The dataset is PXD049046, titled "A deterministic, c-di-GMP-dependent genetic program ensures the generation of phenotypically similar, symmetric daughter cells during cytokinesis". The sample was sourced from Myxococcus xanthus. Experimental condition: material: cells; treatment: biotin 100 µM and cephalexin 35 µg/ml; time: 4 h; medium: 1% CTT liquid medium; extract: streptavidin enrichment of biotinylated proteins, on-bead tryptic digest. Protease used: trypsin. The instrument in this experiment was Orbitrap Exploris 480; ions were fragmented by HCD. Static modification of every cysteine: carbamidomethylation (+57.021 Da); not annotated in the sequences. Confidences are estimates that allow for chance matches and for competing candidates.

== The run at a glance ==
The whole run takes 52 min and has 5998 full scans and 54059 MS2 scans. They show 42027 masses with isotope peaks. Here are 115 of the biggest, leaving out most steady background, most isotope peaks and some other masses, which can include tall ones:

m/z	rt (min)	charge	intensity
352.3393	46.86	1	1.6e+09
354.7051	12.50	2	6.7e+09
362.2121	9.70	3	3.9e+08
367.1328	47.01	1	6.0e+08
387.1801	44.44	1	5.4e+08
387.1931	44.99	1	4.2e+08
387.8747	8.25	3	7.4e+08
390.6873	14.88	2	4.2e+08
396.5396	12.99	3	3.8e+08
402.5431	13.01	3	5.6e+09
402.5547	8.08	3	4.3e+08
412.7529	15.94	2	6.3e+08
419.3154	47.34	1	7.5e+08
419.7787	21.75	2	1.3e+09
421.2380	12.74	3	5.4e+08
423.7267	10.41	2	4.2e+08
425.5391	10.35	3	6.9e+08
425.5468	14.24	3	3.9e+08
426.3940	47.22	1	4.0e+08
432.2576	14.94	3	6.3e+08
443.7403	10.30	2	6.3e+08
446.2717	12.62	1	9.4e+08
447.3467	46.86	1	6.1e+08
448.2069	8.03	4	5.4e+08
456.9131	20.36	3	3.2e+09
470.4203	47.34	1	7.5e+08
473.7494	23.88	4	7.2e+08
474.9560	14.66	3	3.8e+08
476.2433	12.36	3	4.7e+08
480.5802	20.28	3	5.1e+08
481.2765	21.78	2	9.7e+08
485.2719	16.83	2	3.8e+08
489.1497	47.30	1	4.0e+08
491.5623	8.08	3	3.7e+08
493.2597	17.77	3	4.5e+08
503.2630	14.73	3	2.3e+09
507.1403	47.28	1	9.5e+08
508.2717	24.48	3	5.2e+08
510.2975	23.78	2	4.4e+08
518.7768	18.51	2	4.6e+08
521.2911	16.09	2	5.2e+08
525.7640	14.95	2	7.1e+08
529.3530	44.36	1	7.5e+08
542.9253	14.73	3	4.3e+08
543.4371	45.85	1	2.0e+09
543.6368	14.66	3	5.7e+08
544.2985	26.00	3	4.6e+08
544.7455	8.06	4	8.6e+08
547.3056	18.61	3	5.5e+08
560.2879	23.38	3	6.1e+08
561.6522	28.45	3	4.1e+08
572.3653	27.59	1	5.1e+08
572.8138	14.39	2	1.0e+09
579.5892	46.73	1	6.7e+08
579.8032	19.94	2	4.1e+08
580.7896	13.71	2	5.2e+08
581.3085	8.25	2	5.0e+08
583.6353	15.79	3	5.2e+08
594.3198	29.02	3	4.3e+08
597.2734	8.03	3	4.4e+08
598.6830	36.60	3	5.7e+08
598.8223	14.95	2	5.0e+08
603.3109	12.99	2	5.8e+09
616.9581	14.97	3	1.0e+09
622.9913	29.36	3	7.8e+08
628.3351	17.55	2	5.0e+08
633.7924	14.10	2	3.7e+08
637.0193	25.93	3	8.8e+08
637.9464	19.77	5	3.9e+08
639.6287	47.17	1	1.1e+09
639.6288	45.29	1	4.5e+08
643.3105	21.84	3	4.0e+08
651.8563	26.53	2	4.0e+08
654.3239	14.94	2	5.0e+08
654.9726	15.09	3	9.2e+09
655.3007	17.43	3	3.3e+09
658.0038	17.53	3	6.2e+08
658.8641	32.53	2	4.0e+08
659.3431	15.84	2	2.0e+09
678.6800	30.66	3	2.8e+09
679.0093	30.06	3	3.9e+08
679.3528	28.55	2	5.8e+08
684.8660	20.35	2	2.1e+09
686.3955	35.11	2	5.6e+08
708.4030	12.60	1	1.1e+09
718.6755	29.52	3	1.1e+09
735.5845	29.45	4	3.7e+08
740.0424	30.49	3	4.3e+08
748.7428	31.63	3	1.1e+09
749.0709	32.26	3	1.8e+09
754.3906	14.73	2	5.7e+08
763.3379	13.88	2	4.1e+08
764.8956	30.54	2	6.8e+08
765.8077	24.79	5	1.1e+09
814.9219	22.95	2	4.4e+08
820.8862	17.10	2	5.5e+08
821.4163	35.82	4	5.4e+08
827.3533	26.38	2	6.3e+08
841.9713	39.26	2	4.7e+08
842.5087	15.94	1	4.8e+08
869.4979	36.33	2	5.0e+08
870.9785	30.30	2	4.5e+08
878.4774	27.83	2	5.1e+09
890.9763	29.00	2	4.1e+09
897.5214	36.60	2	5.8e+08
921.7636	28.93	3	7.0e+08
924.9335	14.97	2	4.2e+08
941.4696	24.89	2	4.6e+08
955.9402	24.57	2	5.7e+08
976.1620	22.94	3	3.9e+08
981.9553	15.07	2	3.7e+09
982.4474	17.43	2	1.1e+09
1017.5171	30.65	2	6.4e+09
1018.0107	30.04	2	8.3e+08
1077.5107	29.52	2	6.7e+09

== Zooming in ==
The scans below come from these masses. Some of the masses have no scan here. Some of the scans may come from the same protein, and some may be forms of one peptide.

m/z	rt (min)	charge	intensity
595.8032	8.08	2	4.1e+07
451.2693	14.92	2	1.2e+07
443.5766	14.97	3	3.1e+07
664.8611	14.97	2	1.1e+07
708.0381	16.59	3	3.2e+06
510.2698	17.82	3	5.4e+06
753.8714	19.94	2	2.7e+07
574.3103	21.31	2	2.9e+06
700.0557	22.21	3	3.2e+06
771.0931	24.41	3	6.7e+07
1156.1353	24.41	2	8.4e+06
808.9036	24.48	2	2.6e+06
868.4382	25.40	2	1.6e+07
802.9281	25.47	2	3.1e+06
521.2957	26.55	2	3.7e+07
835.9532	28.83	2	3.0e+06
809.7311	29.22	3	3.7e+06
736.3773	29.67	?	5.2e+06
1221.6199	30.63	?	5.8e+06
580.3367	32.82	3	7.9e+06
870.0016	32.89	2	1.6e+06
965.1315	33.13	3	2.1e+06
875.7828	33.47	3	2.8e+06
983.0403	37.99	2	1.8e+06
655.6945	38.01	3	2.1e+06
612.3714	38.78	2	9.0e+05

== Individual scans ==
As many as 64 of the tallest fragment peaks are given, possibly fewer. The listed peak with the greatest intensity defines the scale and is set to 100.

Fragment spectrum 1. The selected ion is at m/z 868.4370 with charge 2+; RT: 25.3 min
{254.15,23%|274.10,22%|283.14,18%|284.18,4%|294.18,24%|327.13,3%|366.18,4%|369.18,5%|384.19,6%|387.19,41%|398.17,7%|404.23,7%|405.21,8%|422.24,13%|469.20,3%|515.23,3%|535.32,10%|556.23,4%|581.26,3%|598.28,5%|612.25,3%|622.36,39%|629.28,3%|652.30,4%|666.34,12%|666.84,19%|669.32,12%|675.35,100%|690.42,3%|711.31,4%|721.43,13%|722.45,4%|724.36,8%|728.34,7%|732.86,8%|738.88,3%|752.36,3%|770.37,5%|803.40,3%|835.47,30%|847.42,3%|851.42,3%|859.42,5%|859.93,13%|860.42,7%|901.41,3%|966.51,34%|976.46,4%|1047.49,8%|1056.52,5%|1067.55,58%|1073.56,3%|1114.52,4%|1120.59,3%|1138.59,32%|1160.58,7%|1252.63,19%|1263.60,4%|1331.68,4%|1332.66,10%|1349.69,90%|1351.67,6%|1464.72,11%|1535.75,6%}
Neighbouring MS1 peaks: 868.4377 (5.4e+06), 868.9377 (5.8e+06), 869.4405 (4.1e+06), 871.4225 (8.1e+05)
ID: LSADPNATMNVSLQFK (0.99)
Annotated peaks: 254.15 is b3-H2O, 274.10 is internal-SAD, 283.14 is internal-PNA, 294.18 is y2, 327.13 is internal-DPN, 369.18 is b4-H2O, 384.19 is internal-PNAT, 387.19 is b4, 398.17 is internal-ADPN, 404.23 is y3-H2O, 405.21 is y3-NH3, 422.24 is y3, 515.23 is internal-PNATM, 535.32 is y4, 581.26 is b6-NH3, 598.28 is b6, 622.36 is y5, 666.34 is y12-H2O 2+, 666.84 is y12-NH3 2+, 669.32 is b7, 675.35 is y12 2+, 721.43 is y6, 732.86 is y13 2+, 752.36 is b8-H2O, 770.37 is b8, 835.47 is y7, 901.41 is b9, 966.51 is y8, 1067.55 is y9, 1114.52 is b11, 1120.59 is y10-H2O, 1138.59 is y10, 1252.63 is y11, 1331.68 is y12-H2O, 1332.66 is y12-NH3, 1349.69 is y12, 1464.72 is y13, 1535.75 is y14

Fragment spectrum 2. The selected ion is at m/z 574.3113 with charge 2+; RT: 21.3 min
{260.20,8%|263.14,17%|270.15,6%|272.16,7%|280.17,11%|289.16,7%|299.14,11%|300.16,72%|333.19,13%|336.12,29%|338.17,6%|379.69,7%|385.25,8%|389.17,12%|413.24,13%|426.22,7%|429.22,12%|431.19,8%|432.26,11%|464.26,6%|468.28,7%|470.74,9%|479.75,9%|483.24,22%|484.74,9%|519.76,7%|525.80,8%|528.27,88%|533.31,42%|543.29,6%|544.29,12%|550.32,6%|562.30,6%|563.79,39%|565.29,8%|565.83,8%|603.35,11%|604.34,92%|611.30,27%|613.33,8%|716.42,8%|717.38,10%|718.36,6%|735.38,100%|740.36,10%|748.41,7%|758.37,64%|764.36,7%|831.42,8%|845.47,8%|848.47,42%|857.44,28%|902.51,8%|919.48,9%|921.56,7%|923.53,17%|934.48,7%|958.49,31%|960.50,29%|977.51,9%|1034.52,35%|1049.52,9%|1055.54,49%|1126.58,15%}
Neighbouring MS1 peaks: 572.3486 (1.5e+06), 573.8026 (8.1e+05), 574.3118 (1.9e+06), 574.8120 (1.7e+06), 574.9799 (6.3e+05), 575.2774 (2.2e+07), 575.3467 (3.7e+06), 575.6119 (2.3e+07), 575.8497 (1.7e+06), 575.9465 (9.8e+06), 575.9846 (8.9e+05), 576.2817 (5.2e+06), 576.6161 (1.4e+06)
ID: LGELMATVSAR (0.99)
Annotated peaks: 272.16 is a3, 300.16 is b3, 333.19 is y3, 385.25 is a4, 413.24 is b4, 431.19 is internal-GELM, 533.31 is y5, 544.29 is b5, 604.34 is y6, 718.36 is y7-NH3, 735.38 is y7, 848.47 is y8, 977.51 is y9, 1034.52 is y10
Likely co-fragmented peptide: DGYYVAPTVFQGHNR [z=3] - 289.16 is y2, 336.12 is b3, 426.22 is y3, 483.24 is y4, 611.30 is y5, 758.37 is y6, 857.44 is y7, 958.49 is y8, 1055.54 is y9, 1126.58 is y10

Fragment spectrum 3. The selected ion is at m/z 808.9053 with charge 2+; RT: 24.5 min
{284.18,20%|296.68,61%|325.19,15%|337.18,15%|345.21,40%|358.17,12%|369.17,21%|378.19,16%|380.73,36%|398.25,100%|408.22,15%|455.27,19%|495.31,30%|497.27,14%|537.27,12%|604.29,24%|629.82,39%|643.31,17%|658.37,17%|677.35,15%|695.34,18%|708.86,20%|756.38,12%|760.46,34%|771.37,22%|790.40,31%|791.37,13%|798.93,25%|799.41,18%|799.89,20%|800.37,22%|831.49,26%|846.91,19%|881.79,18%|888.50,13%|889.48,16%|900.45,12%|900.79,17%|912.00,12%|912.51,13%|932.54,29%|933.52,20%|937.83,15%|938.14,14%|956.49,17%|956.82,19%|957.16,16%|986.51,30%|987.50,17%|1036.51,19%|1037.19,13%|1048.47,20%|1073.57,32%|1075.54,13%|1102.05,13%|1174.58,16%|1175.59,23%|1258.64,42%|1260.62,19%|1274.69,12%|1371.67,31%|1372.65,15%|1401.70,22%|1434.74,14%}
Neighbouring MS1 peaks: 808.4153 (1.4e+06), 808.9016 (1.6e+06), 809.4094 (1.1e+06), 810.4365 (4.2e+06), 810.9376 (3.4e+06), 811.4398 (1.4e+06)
ID: AEREEALGSWLEAR (0.90)
Annotated peaks: 358.17 is y3-NH3, 708.86 is y12 2+, 799.41 is b7, 799.89 is p-H2O 2+, 1260.62 is y11, 1371.67 is b12

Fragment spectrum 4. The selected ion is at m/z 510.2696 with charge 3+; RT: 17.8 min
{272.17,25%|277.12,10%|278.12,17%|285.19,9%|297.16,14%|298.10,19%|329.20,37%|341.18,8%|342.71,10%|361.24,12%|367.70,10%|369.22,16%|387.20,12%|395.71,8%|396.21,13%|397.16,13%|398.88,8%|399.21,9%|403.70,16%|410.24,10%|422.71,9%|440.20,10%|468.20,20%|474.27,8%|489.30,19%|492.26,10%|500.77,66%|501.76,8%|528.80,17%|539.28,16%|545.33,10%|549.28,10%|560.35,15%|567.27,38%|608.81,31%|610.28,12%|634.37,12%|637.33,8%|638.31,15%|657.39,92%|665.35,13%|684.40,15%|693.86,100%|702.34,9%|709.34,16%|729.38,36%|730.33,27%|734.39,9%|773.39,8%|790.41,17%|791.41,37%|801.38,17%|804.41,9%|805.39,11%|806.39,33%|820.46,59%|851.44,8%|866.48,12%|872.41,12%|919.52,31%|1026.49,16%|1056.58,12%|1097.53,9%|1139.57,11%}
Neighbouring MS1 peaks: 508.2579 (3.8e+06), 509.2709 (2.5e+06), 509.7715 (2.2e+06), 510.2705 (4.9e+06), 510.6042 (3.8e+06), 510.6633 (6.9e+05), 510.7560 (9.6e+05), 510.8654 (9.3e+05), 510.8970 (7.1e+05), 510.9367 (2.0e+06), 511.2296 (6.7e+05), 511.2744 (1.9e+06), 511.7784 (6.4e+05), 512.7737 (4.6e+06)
ID: AAGLCHVYPAGAITK (0.99)
Annotated peaks: 297.16 is internal-PAGA, 298.10 is internal-CH, 329.20 is y7 2+, 361.24 is y3, 397.16 is internal-CHV, 410.24 is internal-PAGAI, 468.20 is internal-GLCH, 489.30 is y5, 528.80 is y10 2+, 560.35 is y6, 608.81 is y11 2+, 610.28 is b6, 657.39 is y7, 665.35 is y12 2+, 693.86 is y13 2+, 709.34 is b7, 729.38 is y14 2+, 820.46 is y8, 872.41 is b8, 919.52 is y9, 1056.58 is y10, 1097.53 is b11

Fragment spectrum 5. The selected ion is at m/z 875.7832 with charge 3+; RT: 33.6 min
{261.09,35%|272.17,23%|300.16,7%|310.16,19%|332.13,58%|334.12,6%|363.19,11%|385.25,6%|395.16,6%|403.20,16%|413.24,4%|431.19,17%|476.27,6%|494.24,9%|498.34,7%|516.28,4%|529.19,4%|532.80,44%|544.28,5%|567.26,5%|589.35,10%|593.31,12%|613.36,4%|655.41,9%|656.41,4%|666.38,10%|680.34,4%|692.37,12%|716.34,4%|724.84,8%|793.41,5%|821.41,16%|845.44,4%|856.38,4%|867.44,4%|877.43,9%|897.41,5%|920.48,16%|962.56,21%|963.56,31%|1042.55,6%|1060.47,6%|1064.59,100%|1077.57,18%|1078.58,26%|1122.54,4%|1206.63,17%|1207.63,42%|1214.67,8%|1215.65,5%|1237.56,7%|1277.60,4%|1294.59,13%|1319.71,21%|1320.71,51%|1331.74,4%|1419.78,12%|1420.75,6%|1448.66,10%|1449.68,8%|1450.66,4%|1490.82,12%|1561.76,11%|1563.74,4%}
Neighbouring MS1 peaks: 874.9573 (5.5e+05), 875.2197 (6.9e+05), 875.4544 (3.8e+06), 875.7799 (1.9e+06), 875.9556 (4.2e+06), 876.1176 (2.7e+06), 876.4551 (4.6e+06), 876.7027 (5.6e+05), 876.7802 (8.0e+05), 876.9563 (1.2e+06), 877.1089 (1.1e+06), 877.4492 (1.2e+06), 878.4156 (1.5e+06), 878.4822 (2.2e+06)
ID: DAAHVVVEVSDDGPGIPK[+226.0776]DLLPR (0.90)
Annotated peaks: 272.17 is y2, 385.25 is y3, 395.16 is b4, 494.24 is b5, 498.34 is y4, 532.80 is y7 2+, 567.26 is internal-PK[+226.0776]D, 593.31 is b6, 613.36 is y5, 666.38 is y10 2+, 680.34 is internal-IPK[+226.0776]D, 692.37 is b7, 724.84 is b15 2+, 793.41 is a8, 821.41 is b8, 920.48 is b9, 1064.59 is y7, 1122.54 is b11, 1237.56 is b12, 1294.59 is b13, 1331.74 is y10, 1448.66 is b15, 1561.76 is b16

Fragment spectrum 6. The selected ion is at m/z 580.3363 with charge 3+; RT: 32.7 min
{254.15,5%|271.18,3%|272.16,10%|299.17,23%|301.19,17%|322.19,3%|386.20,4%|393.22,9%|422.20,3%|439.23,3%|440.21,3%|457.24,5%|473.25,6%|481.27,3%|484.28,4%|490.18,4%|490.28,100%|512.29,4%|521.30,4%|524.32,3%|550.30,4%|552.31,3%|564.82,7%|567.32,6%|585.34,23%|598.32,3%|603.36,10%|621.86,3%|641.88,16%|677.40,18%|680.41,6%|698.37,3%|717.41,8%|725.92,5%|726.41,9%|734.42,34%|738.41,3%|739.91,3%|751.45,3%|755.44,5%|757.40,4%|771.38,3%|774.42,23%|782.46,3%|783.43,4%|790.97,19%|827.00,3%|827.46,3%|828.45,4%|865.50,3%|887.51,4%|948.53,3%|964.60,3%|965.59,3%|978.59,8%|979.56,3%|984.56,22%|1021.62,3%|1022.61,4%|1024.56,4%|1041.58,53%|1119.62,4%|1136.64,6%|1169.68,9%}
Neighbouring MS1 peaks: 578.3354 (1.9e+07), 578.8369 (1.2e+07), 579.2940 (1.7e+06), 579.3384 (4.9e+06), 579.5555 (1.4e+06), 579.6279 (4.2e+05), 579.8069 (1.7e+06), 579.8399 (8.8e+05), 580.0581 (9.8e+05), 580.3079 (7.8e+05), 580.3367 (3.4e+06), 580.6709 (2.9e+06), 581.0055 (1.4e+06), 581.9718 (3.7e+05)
ID: SALNALKGPLGNLPAFR (0.99)
Annotated peaks: 254.15 is b3-H2O, 272.16 is b3, 299.17 is internal-ALN, 322.19 is y2, 386.20 is b4, 393.22 is y3, 439.23 is b5-H2O, 440.21 is b5-NH3, 457.24 is b5, 473.25 is y4-NH3, 490.28 is y4, 521.30 is y10 2+, 552.31 is b6-H2O, 585.34 is y11 2+, 603.36 is y5, 641.88 is y12 2+, 677.40 is y13 2+, 680.41 is b7-H2O, 717.41 is y6, 725.92 is y14-NH3 2+, 734.42 is y14 2+, 738.41 is b8-NH3, 755.44 is b8, 757.40 is y7-NH3, 774.42 is y7, 782.46 is y15-NH3 2+, 790.97 is y15 2+, 887.51 is y8, 965.59 is b10, 984.56 is y9, 1022.61 is b11, 1024.56 is y10-NH3, 1041.58 is y10, 1119.62 is b12-NH3, 1136.64 is b12, 1169.68 is y11

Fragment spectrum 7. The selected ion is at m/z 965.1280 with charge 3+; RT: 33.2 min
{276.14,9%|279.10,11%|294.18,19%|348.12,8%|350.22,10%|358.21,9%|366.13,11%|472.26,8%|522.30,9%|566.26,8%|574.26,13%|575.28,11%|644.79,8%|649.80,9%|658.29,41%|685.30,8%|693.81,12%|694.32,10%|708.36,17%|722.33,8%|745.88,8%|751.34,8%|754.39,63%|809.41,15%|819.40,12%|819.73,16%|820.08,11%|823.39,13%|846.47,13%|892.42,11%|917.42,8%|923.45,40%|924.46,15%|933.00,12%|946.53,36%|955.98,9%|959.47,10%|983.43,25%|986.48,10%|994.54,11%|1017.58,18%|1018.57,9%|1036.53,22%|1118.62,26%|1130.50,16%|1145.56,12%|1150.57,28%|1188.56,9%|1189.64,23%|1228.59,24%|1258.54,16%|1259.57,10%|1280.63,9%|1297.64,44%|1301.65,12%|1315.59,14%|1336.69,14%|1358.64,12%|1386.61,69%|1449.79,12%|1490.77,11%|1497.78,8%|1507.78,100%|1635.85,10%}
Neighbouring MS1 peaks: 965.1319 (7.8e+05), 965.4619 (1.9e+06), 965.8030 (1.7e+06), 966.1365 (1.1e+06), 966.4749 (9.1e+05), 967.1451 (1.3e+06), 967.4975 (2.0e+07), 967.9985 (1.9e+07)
ID: VLHVDSGDCFQGAPIFNLNTGEVEFK (0.99)
Annotated peaks: 276.14 is internal-FQ, 294.18 is y2, 350.22 is b3, 358.21 is internal-PIF, 472.26 is internal-PIFN, 522.30 is y4, 658.29 is b12 2+, 685.30 is b13-NH3 2+, 693.81 is b13 2+, 708.36 is b7, 745.88 is y13-NH3 2+, 754.39 is y13 2+, 809.41 is y7, 823.39 is b8, 923.45 is y8, 955.98 is y17 2+, 959.47 is p-NH3 3+, 983.43 is b9, 1036.53 is y9, 1130.50 is b10, 1150.57 is y10, 1258.54 is b11, 1280.63 is y11-NH3, 1297.64 is y11, 1315.59 is b12, 1386.61 is b13, 1490.77 is y13-NH3, 1507.78 is y13, 1635.85 is y15
Likely co-fragmented peptide: SGTYALM[+15.9949]ATAPDLLVFSR [z=2] - 946.53 is y8, 1017.58 is y9, 1118.62 is y10, 1336.69 is y12

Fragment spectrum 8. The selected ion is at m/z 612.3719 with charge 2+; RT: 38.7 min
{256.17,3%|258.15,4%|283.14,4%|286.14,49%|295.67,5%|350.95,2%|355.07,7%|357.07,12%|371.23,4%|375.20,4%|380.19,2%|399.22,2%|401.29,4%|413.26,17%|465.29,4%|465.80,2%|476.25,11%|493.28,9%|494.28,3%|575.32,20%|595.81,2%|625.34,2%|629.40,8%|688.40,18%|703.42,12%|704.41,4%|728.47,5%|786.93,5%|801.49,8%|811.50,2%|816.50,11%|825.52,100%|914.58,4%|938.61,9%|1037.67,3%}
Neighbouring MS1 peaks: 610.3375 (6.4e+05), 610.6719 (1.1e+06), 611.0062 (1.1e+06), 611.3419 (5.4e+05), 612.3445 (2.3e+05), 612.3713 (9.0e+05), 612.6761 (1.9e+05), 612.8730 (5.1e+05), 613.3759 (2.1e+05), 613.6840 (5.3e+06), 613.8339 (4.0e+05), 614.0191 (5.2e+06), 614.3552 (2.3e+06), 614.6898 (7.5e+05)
ID: GEVLPVLDLLR (0.99)
Annotated peaks: 258.15 is a3, 286.14 is b3, 371.23 is a4, 399.22 is b4, 401.29 is y3, 413.26 is y7 2+, 629.40 is y5, 728.47 is y6, 825.52 is y7, 938.61 is y8, 1037.67 is y9

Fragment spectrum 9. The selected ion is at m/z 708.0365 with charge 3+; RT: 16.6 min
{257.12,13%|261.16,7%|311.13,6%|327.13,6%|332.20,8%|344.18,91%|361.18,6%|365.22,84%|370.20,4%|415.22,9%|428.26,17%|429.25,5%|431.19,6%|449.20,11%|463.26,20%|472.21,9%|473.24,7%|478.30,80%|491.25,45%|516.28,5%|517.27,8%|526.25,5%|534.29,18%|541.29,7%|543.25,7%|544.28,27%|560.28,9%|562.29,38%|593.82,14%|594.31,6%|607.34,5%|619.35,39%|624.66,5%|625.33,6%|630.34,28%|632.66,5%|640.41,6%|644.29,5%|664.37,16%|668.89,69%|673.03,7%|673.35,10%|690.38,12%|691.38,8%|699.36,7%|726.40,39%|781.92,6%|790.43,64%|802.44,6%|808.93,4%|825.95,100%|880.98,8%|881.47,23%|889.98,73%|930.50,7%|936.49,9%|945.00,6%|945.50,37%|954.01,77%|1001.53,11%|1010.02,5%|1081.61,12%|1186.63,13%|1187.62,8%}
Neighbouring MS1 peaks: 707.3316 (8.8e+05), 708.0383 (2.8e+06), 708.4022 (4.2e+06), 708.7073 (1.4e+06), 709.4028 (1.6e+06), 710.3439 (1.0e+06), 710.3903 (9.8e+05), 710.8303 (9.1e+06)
ID: SQQQAQDVRPQSEVLPVGR (0.99)
Annotated peaks: 257.12 is internal-QQ, 327.13 is b3-NH3, 428.26 is y4, 472.21 is b4, 541.29 is y10 2+, 543.25 is b5, 619.35 is y11 2+, 640.41 is y6, 668.89 is y12 2+, 726.40 is y13 2+, 781.92 is y14-NH3 2+, 790.43 is y14 2+, 825.95 is y15 2+, 880.98 is y16-H2O 2+, 881.47 is y16-NH3 2+, 889.98 is y16 2+, 945.00 is y17-H2O 2+, 945.50 is y17-NH3 2+, 954.01 is y17 2+, 1081.61 is y10

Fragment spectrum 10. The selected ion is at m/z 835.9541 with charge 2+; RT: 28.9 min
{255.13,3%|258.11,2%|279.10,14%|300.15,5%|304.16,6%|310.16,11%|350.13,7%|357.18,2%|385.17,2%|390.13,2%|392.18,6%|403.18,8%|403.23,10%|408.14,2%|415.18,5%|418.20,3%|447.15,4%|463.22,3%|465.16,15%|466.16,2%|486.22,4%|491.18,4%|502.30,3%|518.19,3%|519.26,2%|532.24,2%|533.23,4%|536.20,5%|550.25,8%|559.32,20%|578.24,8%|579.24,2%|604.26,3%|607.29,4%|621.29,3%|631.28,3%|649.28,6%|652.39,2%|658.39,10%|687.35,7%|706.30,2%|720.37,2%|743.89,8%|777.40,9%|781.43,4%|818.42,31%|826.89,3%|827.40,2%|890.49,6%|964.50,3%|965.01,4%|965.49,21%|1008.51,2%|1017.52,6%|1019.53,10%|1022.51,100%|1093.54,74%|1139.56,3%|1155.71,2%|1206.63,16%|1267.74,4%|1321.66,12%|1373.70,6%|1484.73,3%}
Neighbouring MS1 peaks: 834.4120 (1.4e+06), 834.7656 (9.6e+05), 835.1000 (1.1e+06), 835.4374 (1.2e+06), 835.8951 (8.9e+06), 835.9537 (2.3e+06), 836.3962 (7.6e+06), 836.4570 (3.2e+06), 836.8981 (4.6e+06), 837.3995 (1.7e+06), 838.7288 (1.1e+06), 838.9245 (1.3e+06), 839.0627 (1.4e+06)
ID: ALIK[+226.0776]ELGLTEETK (0.40)
Annotated peaks: 607.29 is y5, 687.35 is y10 2+, 743.89 is y11 2+, 777.40 is y7, 781.43 is b5, 890.49 is y8, 1019.53 is y9, 1373.70 is y10

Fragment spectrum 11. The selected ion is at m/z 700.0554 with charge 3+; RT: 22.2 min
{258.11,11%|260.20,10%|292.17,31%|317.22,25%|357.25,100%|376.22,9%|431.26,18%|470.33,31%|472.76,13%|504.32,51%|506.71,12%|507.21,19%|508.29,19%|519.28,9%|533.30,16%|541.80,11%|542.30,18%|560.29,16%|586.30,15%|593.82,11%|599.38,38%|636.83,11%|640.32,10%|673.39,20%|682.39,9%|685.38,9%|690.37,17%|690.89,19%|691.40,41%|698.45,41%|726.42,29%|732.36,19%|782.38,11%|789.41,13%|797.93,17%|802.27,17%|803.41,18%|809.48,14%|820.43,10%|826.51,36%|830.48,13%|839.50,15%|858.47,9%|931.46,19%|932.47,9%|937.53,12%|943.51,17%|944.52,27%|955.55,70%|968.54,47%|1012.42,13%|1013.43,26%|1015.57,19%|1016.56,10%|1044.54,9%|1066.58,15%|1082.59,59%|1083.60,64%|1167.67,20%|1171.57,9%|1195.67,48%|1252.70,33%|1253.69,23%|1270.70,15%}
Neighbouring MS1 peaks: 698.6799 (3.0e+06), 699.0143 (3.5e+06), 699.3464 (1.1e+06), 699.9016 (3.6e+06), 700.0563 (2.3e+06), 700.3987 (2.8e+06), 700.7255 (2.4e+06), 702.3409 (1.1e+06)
ID: IVYKPATGNAQEQVELPLK (0.99)
Annotated peaks: 258.11 is internal-QE, 260.20 is y2, 292.17 is internal-YK, 357.25 is y3, 376.22 is b3, 470.33 is y4, 472.76 is b9 2+, 504.32 is b4, 508.29 is b10 2+, 533.30 is y9-H2O 2+, 542.30 is y9 2+, 599.38 is y5, 636.83 is b12 2+, 698.45 is y6, 789.41 is y15-NH3 2+, 797.93 is y15 2+, 809.48 is y7-NH3, 826.51 is y7, 830.48 is b8, 937.53 is y8-H2O, 943.51 is y17 2+, 944.52 is b9, 955.55 is y8, 1015.57 is b10, 1066.58 is y9-NH3, 1083.60 is y9

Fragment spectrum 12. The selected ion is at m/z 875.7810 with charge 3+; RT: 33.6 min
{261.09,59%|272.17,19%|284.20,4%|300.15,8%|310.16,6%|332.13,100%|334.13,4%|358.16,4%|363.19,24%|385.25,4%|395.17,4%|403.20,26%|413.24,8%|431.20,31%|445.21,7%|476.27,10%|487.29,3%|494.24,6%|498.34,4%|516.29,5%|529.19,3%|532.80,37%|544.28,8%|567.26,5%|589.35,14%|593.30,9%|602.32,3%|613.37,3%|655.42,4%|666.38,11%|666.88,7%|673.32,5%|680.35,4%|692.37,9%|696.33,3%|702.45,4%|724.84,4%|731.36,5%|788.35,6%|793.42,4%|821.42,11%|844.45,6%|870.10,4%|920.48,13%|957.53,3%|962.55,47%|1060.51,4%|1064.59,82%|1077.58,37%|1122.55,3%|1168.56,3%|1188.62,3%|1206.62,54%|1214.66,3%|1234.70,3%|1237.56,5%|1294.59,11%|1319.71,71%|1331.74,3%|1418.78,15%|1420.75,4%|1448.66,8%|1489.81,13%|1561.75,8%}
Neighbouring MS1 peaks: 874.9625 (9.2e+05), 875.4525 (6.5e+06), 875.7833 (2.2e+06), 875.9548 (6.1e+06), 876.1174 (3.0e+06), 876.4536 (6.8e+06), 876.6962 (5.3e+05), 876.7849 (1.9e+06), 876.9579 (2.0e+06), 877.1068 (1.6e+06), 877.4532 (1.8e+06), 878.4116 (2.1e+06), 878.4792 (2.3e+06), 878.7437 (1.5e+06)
The same precursor as scan 5 and at about the same time. Shared peaks include scan 5's b16, y2, y3, y4, y5, y7, y7 2+ and y10 2+.
ID: DAAHVVVEVSDDGPGIPK[+226.0776]DLLPR (0.90)
Annotated peaks: 272.17 is y2, 385.25 is y3, 395.17 is b4, 494.24 is b5, 498.34 is y4, 532.80 is y7 2+, 567.26 is internal-PK[+226.0776]D, 593.30 is b6, 613.37 is y5, 666.38 is y10 2+, 680.35 is internal-IPK[+226.0776]D, 692.37 is b7, 696.33 is b14 2+, 724.84 is b15 2+, 793.42 is a8, 821.42 is b8, 870.10 is p-NH3 3+, 920.48 is b9, 1064.59 is y7, 1122.55 is b11, 1234.70 is y9, 1237.56 is b12, 1294.59 is b13, 1448.66 is b15, 1561.75 is b16

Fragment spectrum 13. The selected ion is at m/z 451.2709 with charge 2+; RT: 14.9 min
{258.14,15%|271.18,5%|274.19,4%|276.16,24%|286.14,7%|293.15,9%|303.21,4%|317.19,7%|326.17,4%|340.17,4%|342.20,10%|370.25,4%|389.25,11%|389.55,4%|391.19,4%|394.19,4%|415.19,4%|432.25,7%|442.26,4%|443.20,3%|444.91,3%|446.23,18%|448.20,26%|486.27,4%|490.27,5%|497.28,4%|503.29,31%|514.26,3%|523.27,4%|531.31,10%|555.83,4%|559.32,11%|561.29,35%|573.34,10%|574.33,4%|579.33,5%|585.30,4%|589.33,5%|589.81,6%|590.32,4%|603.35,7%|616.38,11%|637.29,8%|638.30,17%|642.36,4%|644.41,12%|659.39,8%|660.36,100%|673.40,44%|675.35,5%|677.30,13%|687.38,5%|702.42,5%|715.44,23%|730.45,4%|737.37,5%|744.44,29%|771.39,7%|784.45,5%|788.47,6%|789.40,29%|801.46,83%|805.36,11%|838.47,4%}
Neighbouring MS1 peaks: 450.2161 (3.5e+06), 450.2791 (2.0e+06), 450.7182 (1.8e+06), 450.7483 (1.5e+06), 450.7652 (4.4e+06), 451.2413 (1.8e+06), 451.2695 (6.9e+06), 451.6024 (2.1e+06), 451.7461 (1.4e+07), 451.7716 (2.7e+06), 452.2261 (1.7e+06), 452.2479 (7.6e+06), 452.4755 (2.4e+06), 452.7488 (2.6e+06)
ID: VSALVEGVK (0.90); or VGAGLNITR as its M+1 isotope (0.05)
Another sequence also explains some of the peaks.
Annotated peaks, assuming the first: 258.14 is b3, 303.21 is y3, 432.25 is y4, 442.26 is p-H2O 2+, 531.31 is y5, 644.41 is y6, 715.44 is y7, 784.45 is y8-H2O
Likely co-fragmented peptide: LEVLGDEK [z=2] - 342.20 is b3, 391.19 is y3, 448.20 is y4, 561.29 is y5, 660.36 is y6, 789.40 is y7

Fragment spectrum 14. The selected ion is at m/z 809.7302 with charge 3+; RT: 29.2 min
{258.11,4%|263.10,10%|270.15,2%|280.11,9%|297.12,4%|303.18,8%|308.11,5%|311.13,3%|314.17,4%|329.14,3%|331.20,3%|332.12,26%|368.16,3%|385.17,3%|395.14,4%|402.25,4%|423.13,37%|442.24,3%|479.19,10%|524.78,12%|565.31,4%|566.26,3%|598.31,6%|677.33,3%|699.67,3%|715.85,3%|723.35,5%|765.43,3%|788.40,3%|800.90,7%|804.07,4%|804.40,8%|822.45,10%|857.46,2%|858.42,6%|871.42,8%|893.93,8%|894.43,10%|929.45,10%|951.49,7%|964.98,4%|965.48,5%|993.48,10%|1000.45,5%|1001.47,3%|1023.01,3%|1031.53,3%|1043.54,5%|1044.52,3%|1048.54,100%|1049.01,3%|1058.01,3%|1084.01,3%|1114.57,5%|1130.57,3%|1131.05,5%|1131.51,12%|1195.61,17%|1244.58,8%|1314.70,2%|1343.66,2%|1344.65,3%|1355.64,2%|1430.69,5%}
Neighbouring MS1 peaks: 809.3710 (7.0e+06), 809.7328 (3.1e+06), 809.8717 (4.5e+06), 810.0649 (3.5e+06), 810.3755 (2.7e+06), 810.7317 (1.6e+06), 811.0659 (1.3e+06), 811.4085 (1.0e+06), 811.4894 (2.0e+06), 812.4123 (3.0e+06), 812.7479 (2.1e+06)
ID: IAEQGAAADGLSVIMEGHTQWSR (0.99)
Annotated peaks: 258.11 is internal-AAD, 311.13 is internal-AEQ-H2O, 314.17 is b3, 329.14 is internal-AEQ, 442.24 is b4, 566.26 is y9 2+, 677.33 is y5, 715.85 is y12 2+, 800.90 is y14 2+, 858.42 is y15 2+, 871.42 is y7, 893.93 is y16 2+, 894.43 is y16 2+ M+1, 929.45 is y17 2+, 964.98 is y18 2+, 965.48 is y18 2+ M+1, 993.48 is y19 2+, 1000.45 is y8, 1049.01 is y20-NH3 2+, 1131.51 is y9, 1244.58 is y10, 1343.66 is y11, 1430.69 is y12
Likely co-fragmented peptide: DFCFPEGSLYVAGR [z=2] - 263.10 is b2, 303.18 is y3, 402.25 is y4, 423.13 is b3, 565.31 is y5, 765.43 is y7, 822.45 is y8, 951.49 is y9, 1048.54 is y10, 1195.61 is y11, 1355.64 is y12

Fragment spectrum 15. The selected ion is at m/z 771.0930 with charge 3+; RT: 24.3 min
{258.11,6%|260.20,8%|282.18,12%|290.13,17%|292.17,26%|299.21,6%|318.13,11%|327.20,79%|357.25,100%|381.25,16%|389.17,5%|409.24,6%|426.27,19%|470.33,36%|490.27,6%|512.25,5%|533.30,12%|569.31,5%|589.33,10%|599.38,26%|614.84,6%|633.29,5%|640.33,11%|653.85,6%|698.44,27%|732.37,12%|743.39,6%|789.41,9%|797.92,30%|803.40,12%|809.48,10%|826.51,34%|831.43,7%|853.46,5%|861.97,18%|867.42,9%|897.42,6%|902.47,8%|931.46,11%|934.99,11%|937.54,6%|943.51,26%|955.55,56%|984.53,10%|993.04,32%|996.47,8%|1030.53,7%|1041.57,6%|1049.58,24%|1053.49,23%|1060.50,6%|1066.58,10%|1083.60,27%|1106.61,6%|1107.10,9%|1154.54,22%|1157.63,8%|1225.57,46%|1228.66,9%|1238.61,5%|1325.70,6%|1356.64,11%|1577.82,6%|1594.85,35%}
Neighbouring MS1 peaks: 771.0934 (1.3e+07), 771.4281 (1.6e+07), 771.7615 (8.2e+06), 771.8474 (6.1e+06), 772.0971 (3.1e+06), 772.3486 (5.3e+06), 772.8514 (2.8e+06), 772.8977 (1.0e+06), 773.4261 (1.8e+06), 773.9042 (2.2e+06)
Compared with scan 11, this peptide measures about 213.11 Da heavier. Shared peaks include scan 11's y4, y5, y6, y7, y8, y9, y15 2+ and y17 2+. Moved by the same mass, divided by the ion's charge: that scan's b3 to 589.33 (b5 here), b9 to 1157.63 (b11 here), b10 to 1228.66 (b12 here), b10 2+ to 614.84 (b12 2+ here), b12 2+ to 743.39 (b14 2+ here).
ID: VNIVYKPATGNAQEQVELPLK (0.99)
Annotated peaks: 258.11 is internal-QE, 260.20 is y2, 292.17 is internal-YK, 299.21 is a3, 327.20 is b3, 357.25 is y3, 409.24 is b4-NH3, 426.27 is b4, 470.33 is y4, 512.25 is internal-PATGNA, 533.30 is y9-H2O 2+, 569.31 is y10-NH3 2+, 589.33 is b5, 599.38 is y5, 614.84 is b12 2+, 698.44 is y6, 743.39 is b14 2+, 789.41 is y15-NH3 2+, 797.92 is y15 2+, 809.48 is y7-NH3, 826.51 is y7, 853.46 is y16-NH3 2+, 861.97 is y16 2+, 934.99 is y17-NH3 2+, 937.54 is y8-H2O, 943.51 is y17 2+, 955.55 is y8, 984.53 is y18-NH3 2+, 993.04 is y18 2+, 1049.58 is y19 2+, 1066.58 is y9-NH3, 1083.60 is y9, 1106.61 is y20 2+, 1157.63 is b11, 1228.66 is b12, 1325.70 is y12, 1577.82 is y15-NH3, 1594.85 is y15
Likely co-fragmented peptide: WMATGESDELFTR [z=2] - 318.13 is b2, 389.17 is b3, 867.42 is y7, 1053.49 is y9, 1154.54 is y10, 1225.57 is y11

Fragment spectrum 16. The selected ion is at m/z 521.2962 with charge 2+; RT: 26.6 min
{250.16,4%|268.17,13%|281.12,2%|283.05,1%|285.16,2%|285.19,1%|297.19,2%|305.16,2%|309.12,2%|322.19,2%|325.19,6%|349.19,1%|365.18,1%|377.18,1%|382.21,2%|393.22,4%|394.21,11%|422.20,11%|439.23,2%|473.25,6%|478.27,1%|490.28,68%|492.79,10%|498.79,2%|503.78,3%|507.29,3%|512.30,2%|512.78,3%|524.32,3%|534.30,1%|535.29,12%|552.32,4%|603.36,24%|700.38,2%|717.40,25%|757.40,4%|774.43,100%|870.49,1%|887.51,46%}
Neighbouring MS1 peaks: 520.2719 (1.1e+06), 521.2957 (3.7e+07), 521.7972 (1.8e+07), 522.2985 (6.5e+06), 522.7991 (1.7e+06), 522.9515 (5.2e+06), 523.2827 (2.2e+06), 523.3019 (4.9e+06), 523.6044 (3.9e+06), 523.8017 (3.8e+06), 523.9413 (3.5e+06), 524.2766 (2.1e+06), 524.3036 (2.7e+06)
Against scan 6, the neutral mass is about 697.41 Da lighter. The peaks in common include scan 6's y2, y3, y4, y5, y6, y7 and y8. Moved by the same mass: scan 6's b11 to 325.19 (b4 here), b12 to 439.23 (b5 here).
ID: GPLGNLPAFR (0.90); or GPLGNIPAFR (0.05)
I/L variants: identical fragment masses.
Annotated peaks, assuming the first: 250.16 is b3-H2O, 268.17 is b3, 285.16 is internal-LGN, 297.19 is a4, 305.16 is y2-NH3, 322.19 is y2, 325.19 is b4, 382.21 is internal-PLGN, 393.22 is y3, 422.20 is b5-NH3, 439.23 is b5, 473.25 is y4-NH3, 490.28 is y4, 492.79 is y9 2+, 512.30 is p-H2O 2+, 512.78 is p-NH3 2+, 524.32 is a6, 534.30 is b6-H2O, 535.29 is b6-NH3, 552.32 is b6, 603.36 is y5, 700.38 is y6-NH3, 717.40 is y6, 757.40 is y7-NH3, 774.43 is y7, 870.49 is y8-NH3, 887.51 is y8

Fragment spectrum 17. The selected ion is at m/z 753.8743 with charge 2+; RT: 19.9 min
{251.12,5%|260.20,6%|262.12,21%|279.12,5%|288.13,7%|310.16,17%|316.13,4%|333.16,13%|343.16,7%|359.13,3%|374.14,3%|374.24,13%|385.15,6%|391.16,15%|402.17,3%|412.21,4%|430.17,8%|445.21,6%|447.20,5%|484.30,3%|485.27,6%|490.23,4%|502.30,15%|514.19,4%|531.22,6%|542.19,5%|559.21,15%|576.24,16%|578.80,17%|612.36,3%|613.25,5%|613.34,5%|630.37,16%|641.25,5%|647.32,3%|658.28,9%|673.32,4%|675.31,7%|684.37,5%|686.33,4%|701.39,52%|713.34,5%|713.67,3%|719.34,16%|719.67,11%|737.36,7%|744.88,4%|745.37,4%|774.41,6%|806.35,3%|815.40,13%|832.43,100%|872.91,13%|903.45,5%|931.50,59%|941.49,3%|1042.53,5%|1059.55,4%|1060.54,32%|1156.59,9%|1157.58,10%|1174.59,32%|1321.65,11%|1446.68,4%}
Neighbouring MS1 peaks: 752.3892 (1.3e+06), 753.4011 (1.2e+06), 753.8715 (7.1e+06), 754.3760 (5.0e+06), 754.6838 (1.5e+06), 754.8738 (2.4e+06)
ID: ANFNEVMAQQNLK (0.99)
Annotated peaks: 260.20 is y2, 262.12 is internal-NF, 316.13 is b3-NH3, 333.16 is b3, 343.16 is internal-NEV, 374.24 is y3, 391.16 is internal-FNE, 430.17 is b4-NH3, 447.20 is b4, 485.27 is y4-NH3, 490.23 is internal-FNEV, 502.30 is y4, 559.21 is b5-NH3, 576.24 is b5, 647.32 is a6, 658.28 is b6-NH3, 675.31 is b6, 701.39 is y6, 806.35 is b7, 815.40 is y7-NH3, 832.43 is y7, 931.50 is y8, 1042.53 is y9-H2O, 1060.54 is y9, 1174.59 is y10, 1321.65 is y11

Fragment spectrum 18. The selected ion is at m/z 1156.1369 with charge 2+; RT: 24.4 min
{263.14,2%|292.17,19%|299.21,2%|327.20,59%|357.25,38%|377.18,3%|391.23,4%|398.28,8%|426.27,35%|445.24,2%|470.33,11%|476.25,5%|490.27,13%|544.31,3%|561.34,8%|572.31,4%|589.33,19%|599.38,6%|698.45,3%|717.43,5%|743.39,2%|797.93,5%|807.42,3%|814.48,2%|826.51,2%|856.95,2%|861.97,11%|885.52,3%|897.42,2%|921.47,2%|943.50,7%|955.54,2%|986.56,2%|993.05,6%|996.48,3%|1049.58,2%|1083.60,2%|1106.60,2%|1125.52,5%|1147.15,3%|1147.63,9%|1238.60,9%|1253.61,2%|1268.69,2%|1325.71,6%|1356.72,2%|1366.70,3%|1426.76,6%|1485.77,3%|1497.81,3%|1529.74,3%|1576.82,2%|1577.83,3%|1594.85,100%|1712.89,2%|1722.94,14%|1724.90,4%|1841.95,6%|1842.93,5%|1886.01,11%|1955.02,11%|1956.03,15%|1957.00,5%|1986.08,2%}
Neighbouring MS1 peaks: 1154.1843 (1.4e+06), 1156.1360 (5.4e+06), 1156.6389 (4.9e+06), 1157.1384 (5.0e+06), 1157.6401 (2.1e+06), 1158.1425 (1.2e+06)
The same neutral mass as scan 15, in a different charge state and at about the same time. Shared peaks include that scan's y12, y15, y15 2+, y16 2+, y17 2+, y18 2+, y19 2+ and y20 2+.
ID: VNIVYKPATGNAQEQVELPLK (0.99)
Annotated peaks: 263.14 is internal-VY, 292.17 is internal-YK, 299.21 is a3, 327.20 is b3, 357.25 is y3, 391.23 is internal-VYK, 398.28 is a4, 426.27 is b4, 470.33 is y4, 490.27 is internal-NIVY, 561.34 is a5, 572.31 is b5-NH3, 589.33 is b5, 599.38 is y5, 698.45 is y6, 717.43 is b6, 743.39 is b14 2+, 797.93 is y15 2+, 807.42 is b15 2+, 814.48 is b7, 826.51 is y7, 856.95 is b16 2+, 861.97 is y16 2+, 885.52 is b8, 921.47 is b17 2+, 943.50 is y17 2+, 955.54 is y8, 986.56 is b9, 993.05 is y18 2+, 1049.58 is y19 2+, 1083.60 is y9, 1106.60 is y20 2+, 1147.63 is p-NH3 2+, 1268.69 is y11, 1325.71 is y12, 1356.72 is b13, 1426.76 is y13, 1485.77 is b14, 1497.81 is y14, 1576.82 is y15-H2O, 1577.83 is y15-NH3, 1594.85 is y15, 1712.89 is b16, 1722.94 is y16, 1841.95 is b17, 1886.01 is y17, 1955.02 is b18, 1956.03 is b18 M+1

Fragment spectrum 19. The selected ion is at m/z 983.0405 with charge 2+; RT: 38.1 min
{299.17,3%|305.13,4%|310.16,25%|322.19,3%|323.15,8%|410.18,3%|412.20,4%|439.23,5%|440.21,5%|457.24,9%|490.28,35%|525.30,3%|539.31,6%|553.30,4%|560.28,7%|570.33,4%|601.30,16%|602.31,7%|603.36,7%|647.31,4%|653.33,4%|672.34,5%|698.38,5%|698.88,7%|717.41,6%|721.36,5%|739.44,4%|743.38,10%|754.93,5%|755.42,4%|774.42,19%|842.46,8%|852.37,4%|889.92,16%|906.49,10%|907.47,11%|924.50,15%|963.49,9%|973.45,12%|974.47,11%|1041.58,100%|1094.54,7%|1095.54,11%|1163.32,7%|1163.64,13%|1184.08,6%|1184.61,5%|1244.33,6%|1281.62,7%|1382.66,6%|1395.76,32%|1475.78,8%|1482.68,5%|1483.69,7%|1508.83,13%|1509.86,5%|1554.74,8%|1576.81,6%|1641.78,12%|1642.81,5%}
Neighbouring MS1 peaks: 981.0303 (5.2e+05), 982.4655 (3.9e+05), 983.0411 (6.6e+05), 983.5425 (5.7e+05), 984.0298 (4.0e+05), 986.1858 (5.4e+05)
Compared with scan 6, this peptide measures about 226.08 Da heavier. The peaks in common include that scan's b5, y2, y4, y5, y6, y7 and y10. Shifted by that mass, divided by the ion's charge: scan 6's y11 to 1395.76, y11 2+ to 698.38, y12 2+ to 754.93.
ID: SALNALK[+226.0776]GPLGNLPAFR (0.90)
Annotated peaks: 322.19 is y2, 439.23 is b5-H2O, 440.21 is b5-NH3, 457.24 is b5, 490.28 is y4, 553.30 is b6-NH3, 570.33 is b6, 603.36 is y5, 698.38 is y11 2+, 717.41 is y6, 754.93 is y12 2+, 774.42 is y7, 906.49 is b7-H2O, 907.47 is b7-NH3, 924.50 is b7, 1041.58 is y10, 1395.76 is y11, 1475.78 is b13, 1508.83 is y12

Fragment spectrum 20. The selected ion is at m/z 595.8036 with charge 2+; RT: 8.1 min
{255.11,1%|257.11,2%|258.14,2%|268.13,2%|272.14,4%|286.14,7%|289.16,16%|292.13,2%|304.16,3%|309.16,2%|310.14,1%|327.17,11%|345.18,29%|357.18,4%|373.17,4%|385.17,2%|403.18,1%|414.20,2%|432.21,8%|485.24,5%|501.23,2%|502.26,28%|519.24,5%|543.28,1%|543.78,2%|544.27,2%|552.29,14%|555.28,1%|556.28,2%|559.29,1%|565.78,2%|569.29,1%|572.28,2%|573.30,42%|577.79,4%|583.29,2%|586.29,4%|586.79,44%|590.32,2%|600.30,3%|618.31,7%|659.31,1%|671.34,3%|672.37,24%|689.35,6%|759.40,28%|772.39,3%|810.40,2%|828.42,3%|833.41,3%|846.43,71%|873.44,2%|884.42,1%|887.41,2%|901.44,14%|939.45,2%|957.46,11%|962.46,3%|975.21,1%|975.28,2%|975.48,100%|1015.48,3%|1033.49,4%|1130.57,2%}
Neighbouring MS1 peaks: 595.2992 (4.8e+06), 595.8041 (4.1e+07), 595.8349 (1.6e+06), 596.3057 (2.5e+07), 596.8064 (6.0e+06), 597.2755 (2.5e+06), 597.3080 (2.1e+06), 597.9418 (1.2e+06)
ID: SKESSVAPTER (0.99)
Annotated peaks: 258.14 is internal-KE, 304.16 is y2, 327.17 is b3-H2O, 345.18 is b3, 403.18 is internal-ESSV, 414.20 is b4-H2O, 432.21 is b4, 485.24 is y4-NH3, 501.23 is b5-H2O, 502.26 is y4, 519.24 is b5, 543.28 is y10-H2O 2+, 543.78 is y10-NH3 2+, 552.29 is y10 2+, 556.28 is y5-NH3, 573.30 is y5, 590.32 is a6, 600.30 is b6-H2O, 618.31 is b6, 671.34 is b7-H2O, 672.37 is y6, 689.35 is b7, 759.40 is y7, 828.42 is y8-H2O, 846.43 is y8, 957.46 is y9-H2O, 975.48 is y9
Likely co-fragmented peptide: RAEQSSLENR [z=2] - 289.16 is y2, 572.28 is b5, 659.31 is b6, 772.39 is b7, 833.41 is y7, 901.44 is b8, 962.46 is y8, 1015.48 is b9, 1033.49 is y9

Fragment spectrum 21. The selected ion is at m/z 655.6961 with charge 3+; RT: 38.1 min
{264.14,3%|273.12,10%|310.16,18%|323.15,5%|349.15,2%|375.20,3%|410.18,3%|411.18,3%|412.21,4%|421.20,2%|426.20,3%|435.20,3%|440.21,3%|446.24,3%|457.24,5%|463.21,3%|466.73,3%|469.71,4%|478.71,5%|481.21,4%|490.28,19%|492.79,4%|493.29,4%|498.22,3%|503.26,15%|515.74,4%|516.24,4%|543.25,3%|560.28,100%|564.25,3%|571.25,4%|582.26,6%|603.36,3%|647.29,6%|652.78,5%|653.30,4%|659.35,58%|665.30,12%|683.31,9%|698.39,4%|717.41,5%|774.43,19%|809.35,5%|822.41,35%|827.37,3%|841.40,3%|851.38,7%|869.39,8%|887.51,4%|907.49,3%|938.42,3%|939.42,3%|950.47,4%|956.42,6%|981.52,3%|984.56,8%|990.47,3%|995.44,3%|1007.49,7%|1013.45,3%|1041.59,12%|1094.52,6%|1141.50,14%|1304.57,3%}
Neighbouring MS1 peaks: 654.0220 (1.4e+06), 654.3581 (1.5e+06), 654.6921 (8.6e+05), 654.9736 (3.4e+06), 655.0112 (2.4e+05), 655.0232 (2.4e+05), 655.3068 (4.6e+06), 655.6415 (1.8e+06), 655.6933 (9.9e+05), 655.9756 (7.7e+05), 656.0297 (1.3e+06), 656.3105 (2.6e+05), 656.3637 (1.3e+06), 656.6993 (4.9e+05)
The same neutral mass as scan 19, in a different charge state and at about the same time. The peaks in common include scan 19's b5, y4, y5, y6, y7, y10 and y11 2+.
ID: SALNALK[+226.0776]GPLGNLPAFR (0.90)
Annotated peaks: 457.24 is b5, 490.28 is y4, 492.79 is y9 2+, 493.29 is y9 2+ M+1, 603.36 is y5, 698.39 is y11 2+, 717.41 is y6, 774.43 is y7, 887.51 is y8, 981.52 is b8, 984.56 is y9, 1041.59 is y10

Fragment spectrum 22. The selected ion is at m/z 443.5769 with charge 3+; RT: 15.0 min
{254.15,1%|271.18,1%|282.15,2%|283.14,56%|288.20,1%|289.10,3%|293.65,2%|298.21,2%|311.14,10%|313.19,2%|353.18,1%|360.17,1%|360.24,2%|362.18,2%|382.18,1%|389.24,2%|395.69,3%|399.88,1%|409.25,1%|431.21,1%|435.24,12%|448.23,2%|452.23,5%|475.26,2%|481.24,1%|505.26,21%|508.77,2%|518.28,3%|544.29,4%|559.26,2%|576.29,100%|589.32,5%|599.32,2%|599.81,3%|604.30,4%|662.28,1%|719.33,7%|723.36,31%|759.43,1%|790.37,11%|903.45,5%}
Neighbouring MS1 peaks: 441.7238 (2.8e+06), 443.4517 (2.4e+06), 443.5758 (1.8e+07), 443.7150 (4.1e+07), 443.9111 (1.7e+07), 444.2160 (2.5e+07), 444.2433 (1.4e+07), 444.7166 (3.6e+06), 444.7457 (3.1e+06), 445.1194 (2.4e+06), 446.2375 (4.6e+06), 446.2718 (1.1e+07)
ID: LQALLADEDGRK (0.99)
Annotated peaks: 293.65 is y5-H2O 2+, 313.19 is b3, 360.17 is y6 2+, 360.24 is y3, 395.69 is y7 2+, 409.25 is b4-NH3, 452.23 is y8 2+, 475.26 is y4, 508.77 is y9 2+, 544.29 is y10 2+, 599.32 is y11-H2O 2+, 599.81 is y11-NH3 2+, 604.30 is y5, 719.33 is y6, 790.37 is y7, 903.45 is y8
Likely co-fragmented peptide: YFAGCIR [z=2] - 288.20 is y2, 311.14 is b2, 382.18 is b3, 448.23 is y3, 505.26 is y4, 576.29 is y5, 723.36 is y6

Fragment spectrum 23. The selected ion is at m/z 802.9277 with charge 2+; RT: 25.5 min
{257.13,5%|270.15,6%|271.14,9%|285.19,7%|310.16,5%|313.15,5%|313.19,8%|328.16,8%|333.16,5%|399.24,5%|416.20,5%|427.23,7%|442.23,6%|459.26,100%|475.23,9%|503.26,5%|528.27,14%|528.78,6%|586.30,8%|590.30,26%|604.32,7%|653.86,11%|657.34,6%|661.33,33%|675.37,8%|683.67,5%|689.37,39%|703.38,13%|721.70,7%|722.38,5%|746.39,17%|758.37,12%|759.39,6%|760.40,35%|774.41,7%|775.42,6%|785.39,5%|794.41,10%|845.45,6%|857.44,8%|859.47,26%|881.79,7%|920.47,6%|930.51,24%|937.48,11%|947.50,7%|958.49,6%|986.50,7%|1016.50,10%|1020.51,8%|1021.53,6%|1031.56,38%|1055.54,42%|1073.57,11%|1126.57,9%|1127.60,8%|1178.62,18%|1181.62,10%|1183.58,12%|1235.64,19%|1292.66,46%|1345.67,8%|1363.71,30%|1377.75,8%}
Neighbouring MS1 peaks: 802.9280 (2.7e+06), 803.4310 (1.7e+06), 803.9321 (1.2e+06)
ID: AAVAGGFTAVVAMPNTK (0.99)
Annotated peaks: 285.19 is a4, 313.15 is internal-PNT, 313.19 is b4, 333.16 is internal-AGGF, 427.23 is b6, 442.23 is y4-NH3, 459.26 is y4, 590.30 is y5, 657.34 is b8-H2O, 661.33 is y6, 760.40 is y7, 794.41 is p-NH3 2+, 845.45 is b10, 859.47 is y8, 930.51 is y9, 1031.56 is y10, 1178.62 is y11, 1235.64 is y12, 1292.66 is y13, 1363.71 is y14

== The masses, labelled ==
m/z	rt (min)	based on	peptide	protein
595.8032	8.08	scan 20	SKESSVAPTER	tssB
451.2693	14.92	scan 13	VSALVEGVK	histidine kinase (Q8VQZ4)
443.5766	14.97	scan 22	LQALLADEDGRK	tssB
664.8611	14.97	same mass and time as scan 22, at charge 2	LQALLADEDGRK	tssB
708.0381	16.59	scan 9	SQQQAQDVRPQSEVLPVGR	histidine kinase (Q8VQZ4)
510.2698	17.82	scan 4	AAGLCHVYPAGAITK	pyrC
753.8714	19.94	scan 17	ANFNEVMAQQNLK	tssB
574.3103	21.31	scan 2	LGELMATVSAR	histidine kinase (Q8VQZ4)
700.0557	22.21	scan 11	IVYKPATGNAQEQVELPLK	tssB
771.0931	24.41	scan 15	VNIVYKPATGNAQEQVELPLK	tssB
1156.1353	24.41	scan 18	VNIVYKPATGNAQEQVELPLK	tssB
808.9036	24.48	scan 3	AEREEALGSWLEAR	histidine kinase (Q8VQZ4)
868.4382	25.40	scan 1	LSADPNATMNVSLQFK	tssB
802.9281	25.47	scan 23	AAVAGGFTAVVAMPNTK	pyrC
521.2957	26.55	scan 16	GPLGNLPAFR	tssB
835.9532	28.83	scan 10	ALIK[+226.0776]ELGLTEETK (only a guess)	tssB, if the peptide is right
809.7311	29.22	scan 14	IAEQGAAADGLSVIMEGHTQWSR	histidine kinase (Q8VQZ4)
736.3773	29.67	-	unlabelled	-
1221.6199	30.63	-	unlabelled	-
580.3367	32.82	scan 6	SALNALKGPLGNLPAFR	tssB
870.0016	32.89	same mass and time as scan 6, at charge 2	SALNALKGPLGNLPAFR	tssB
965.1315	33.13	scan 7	VLHVDSGDCFQGAPIFNLNTGEVEFK	5'-nucleotidase family protein (Q1D8Z3)
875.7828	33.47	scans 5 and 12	DAAHVVVEVSDDGPGIPK[+226.0776]DLLPR	histidine kinase (Q8VQZ4)
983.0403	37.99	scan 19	SALNALK[+226.0776]GPLGNLPAFR	tssB
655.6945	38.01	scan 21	SALNALK[+226.0776]GPLGNLPAFR	tssB
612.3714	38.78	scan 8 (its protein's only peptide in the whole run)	GEVLPVLDLLR	frzA (rests on one peptide)

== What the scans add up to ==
- Scans 1, 6, 11, 15, 16, 17, 18, 19, 20, 21 and 22: 8 peptides of Type VI secretion system contractile sheath small subunit (tssB, A0A4Y6B727). These scans cover residues 2-33, 60-72, 81-96, 121-137 and 140-151 of its 164 residues. Scan 10 may belong here too.
- Scans 2, 3, 5, 9, 12, 13 and 14: 6 peptides of histidine kinase (Q8VQZ4). These scans cover residues 42-64, 135-153, 176-186, 226-239, 300-308 and 392-414 of its 462 residues.
- Scans 4 and 23: 2 peptides of Dihydroorotase (pyrC, Q1D6L8). These scans cover residues 84-100 and 118-132 of its 437 residues.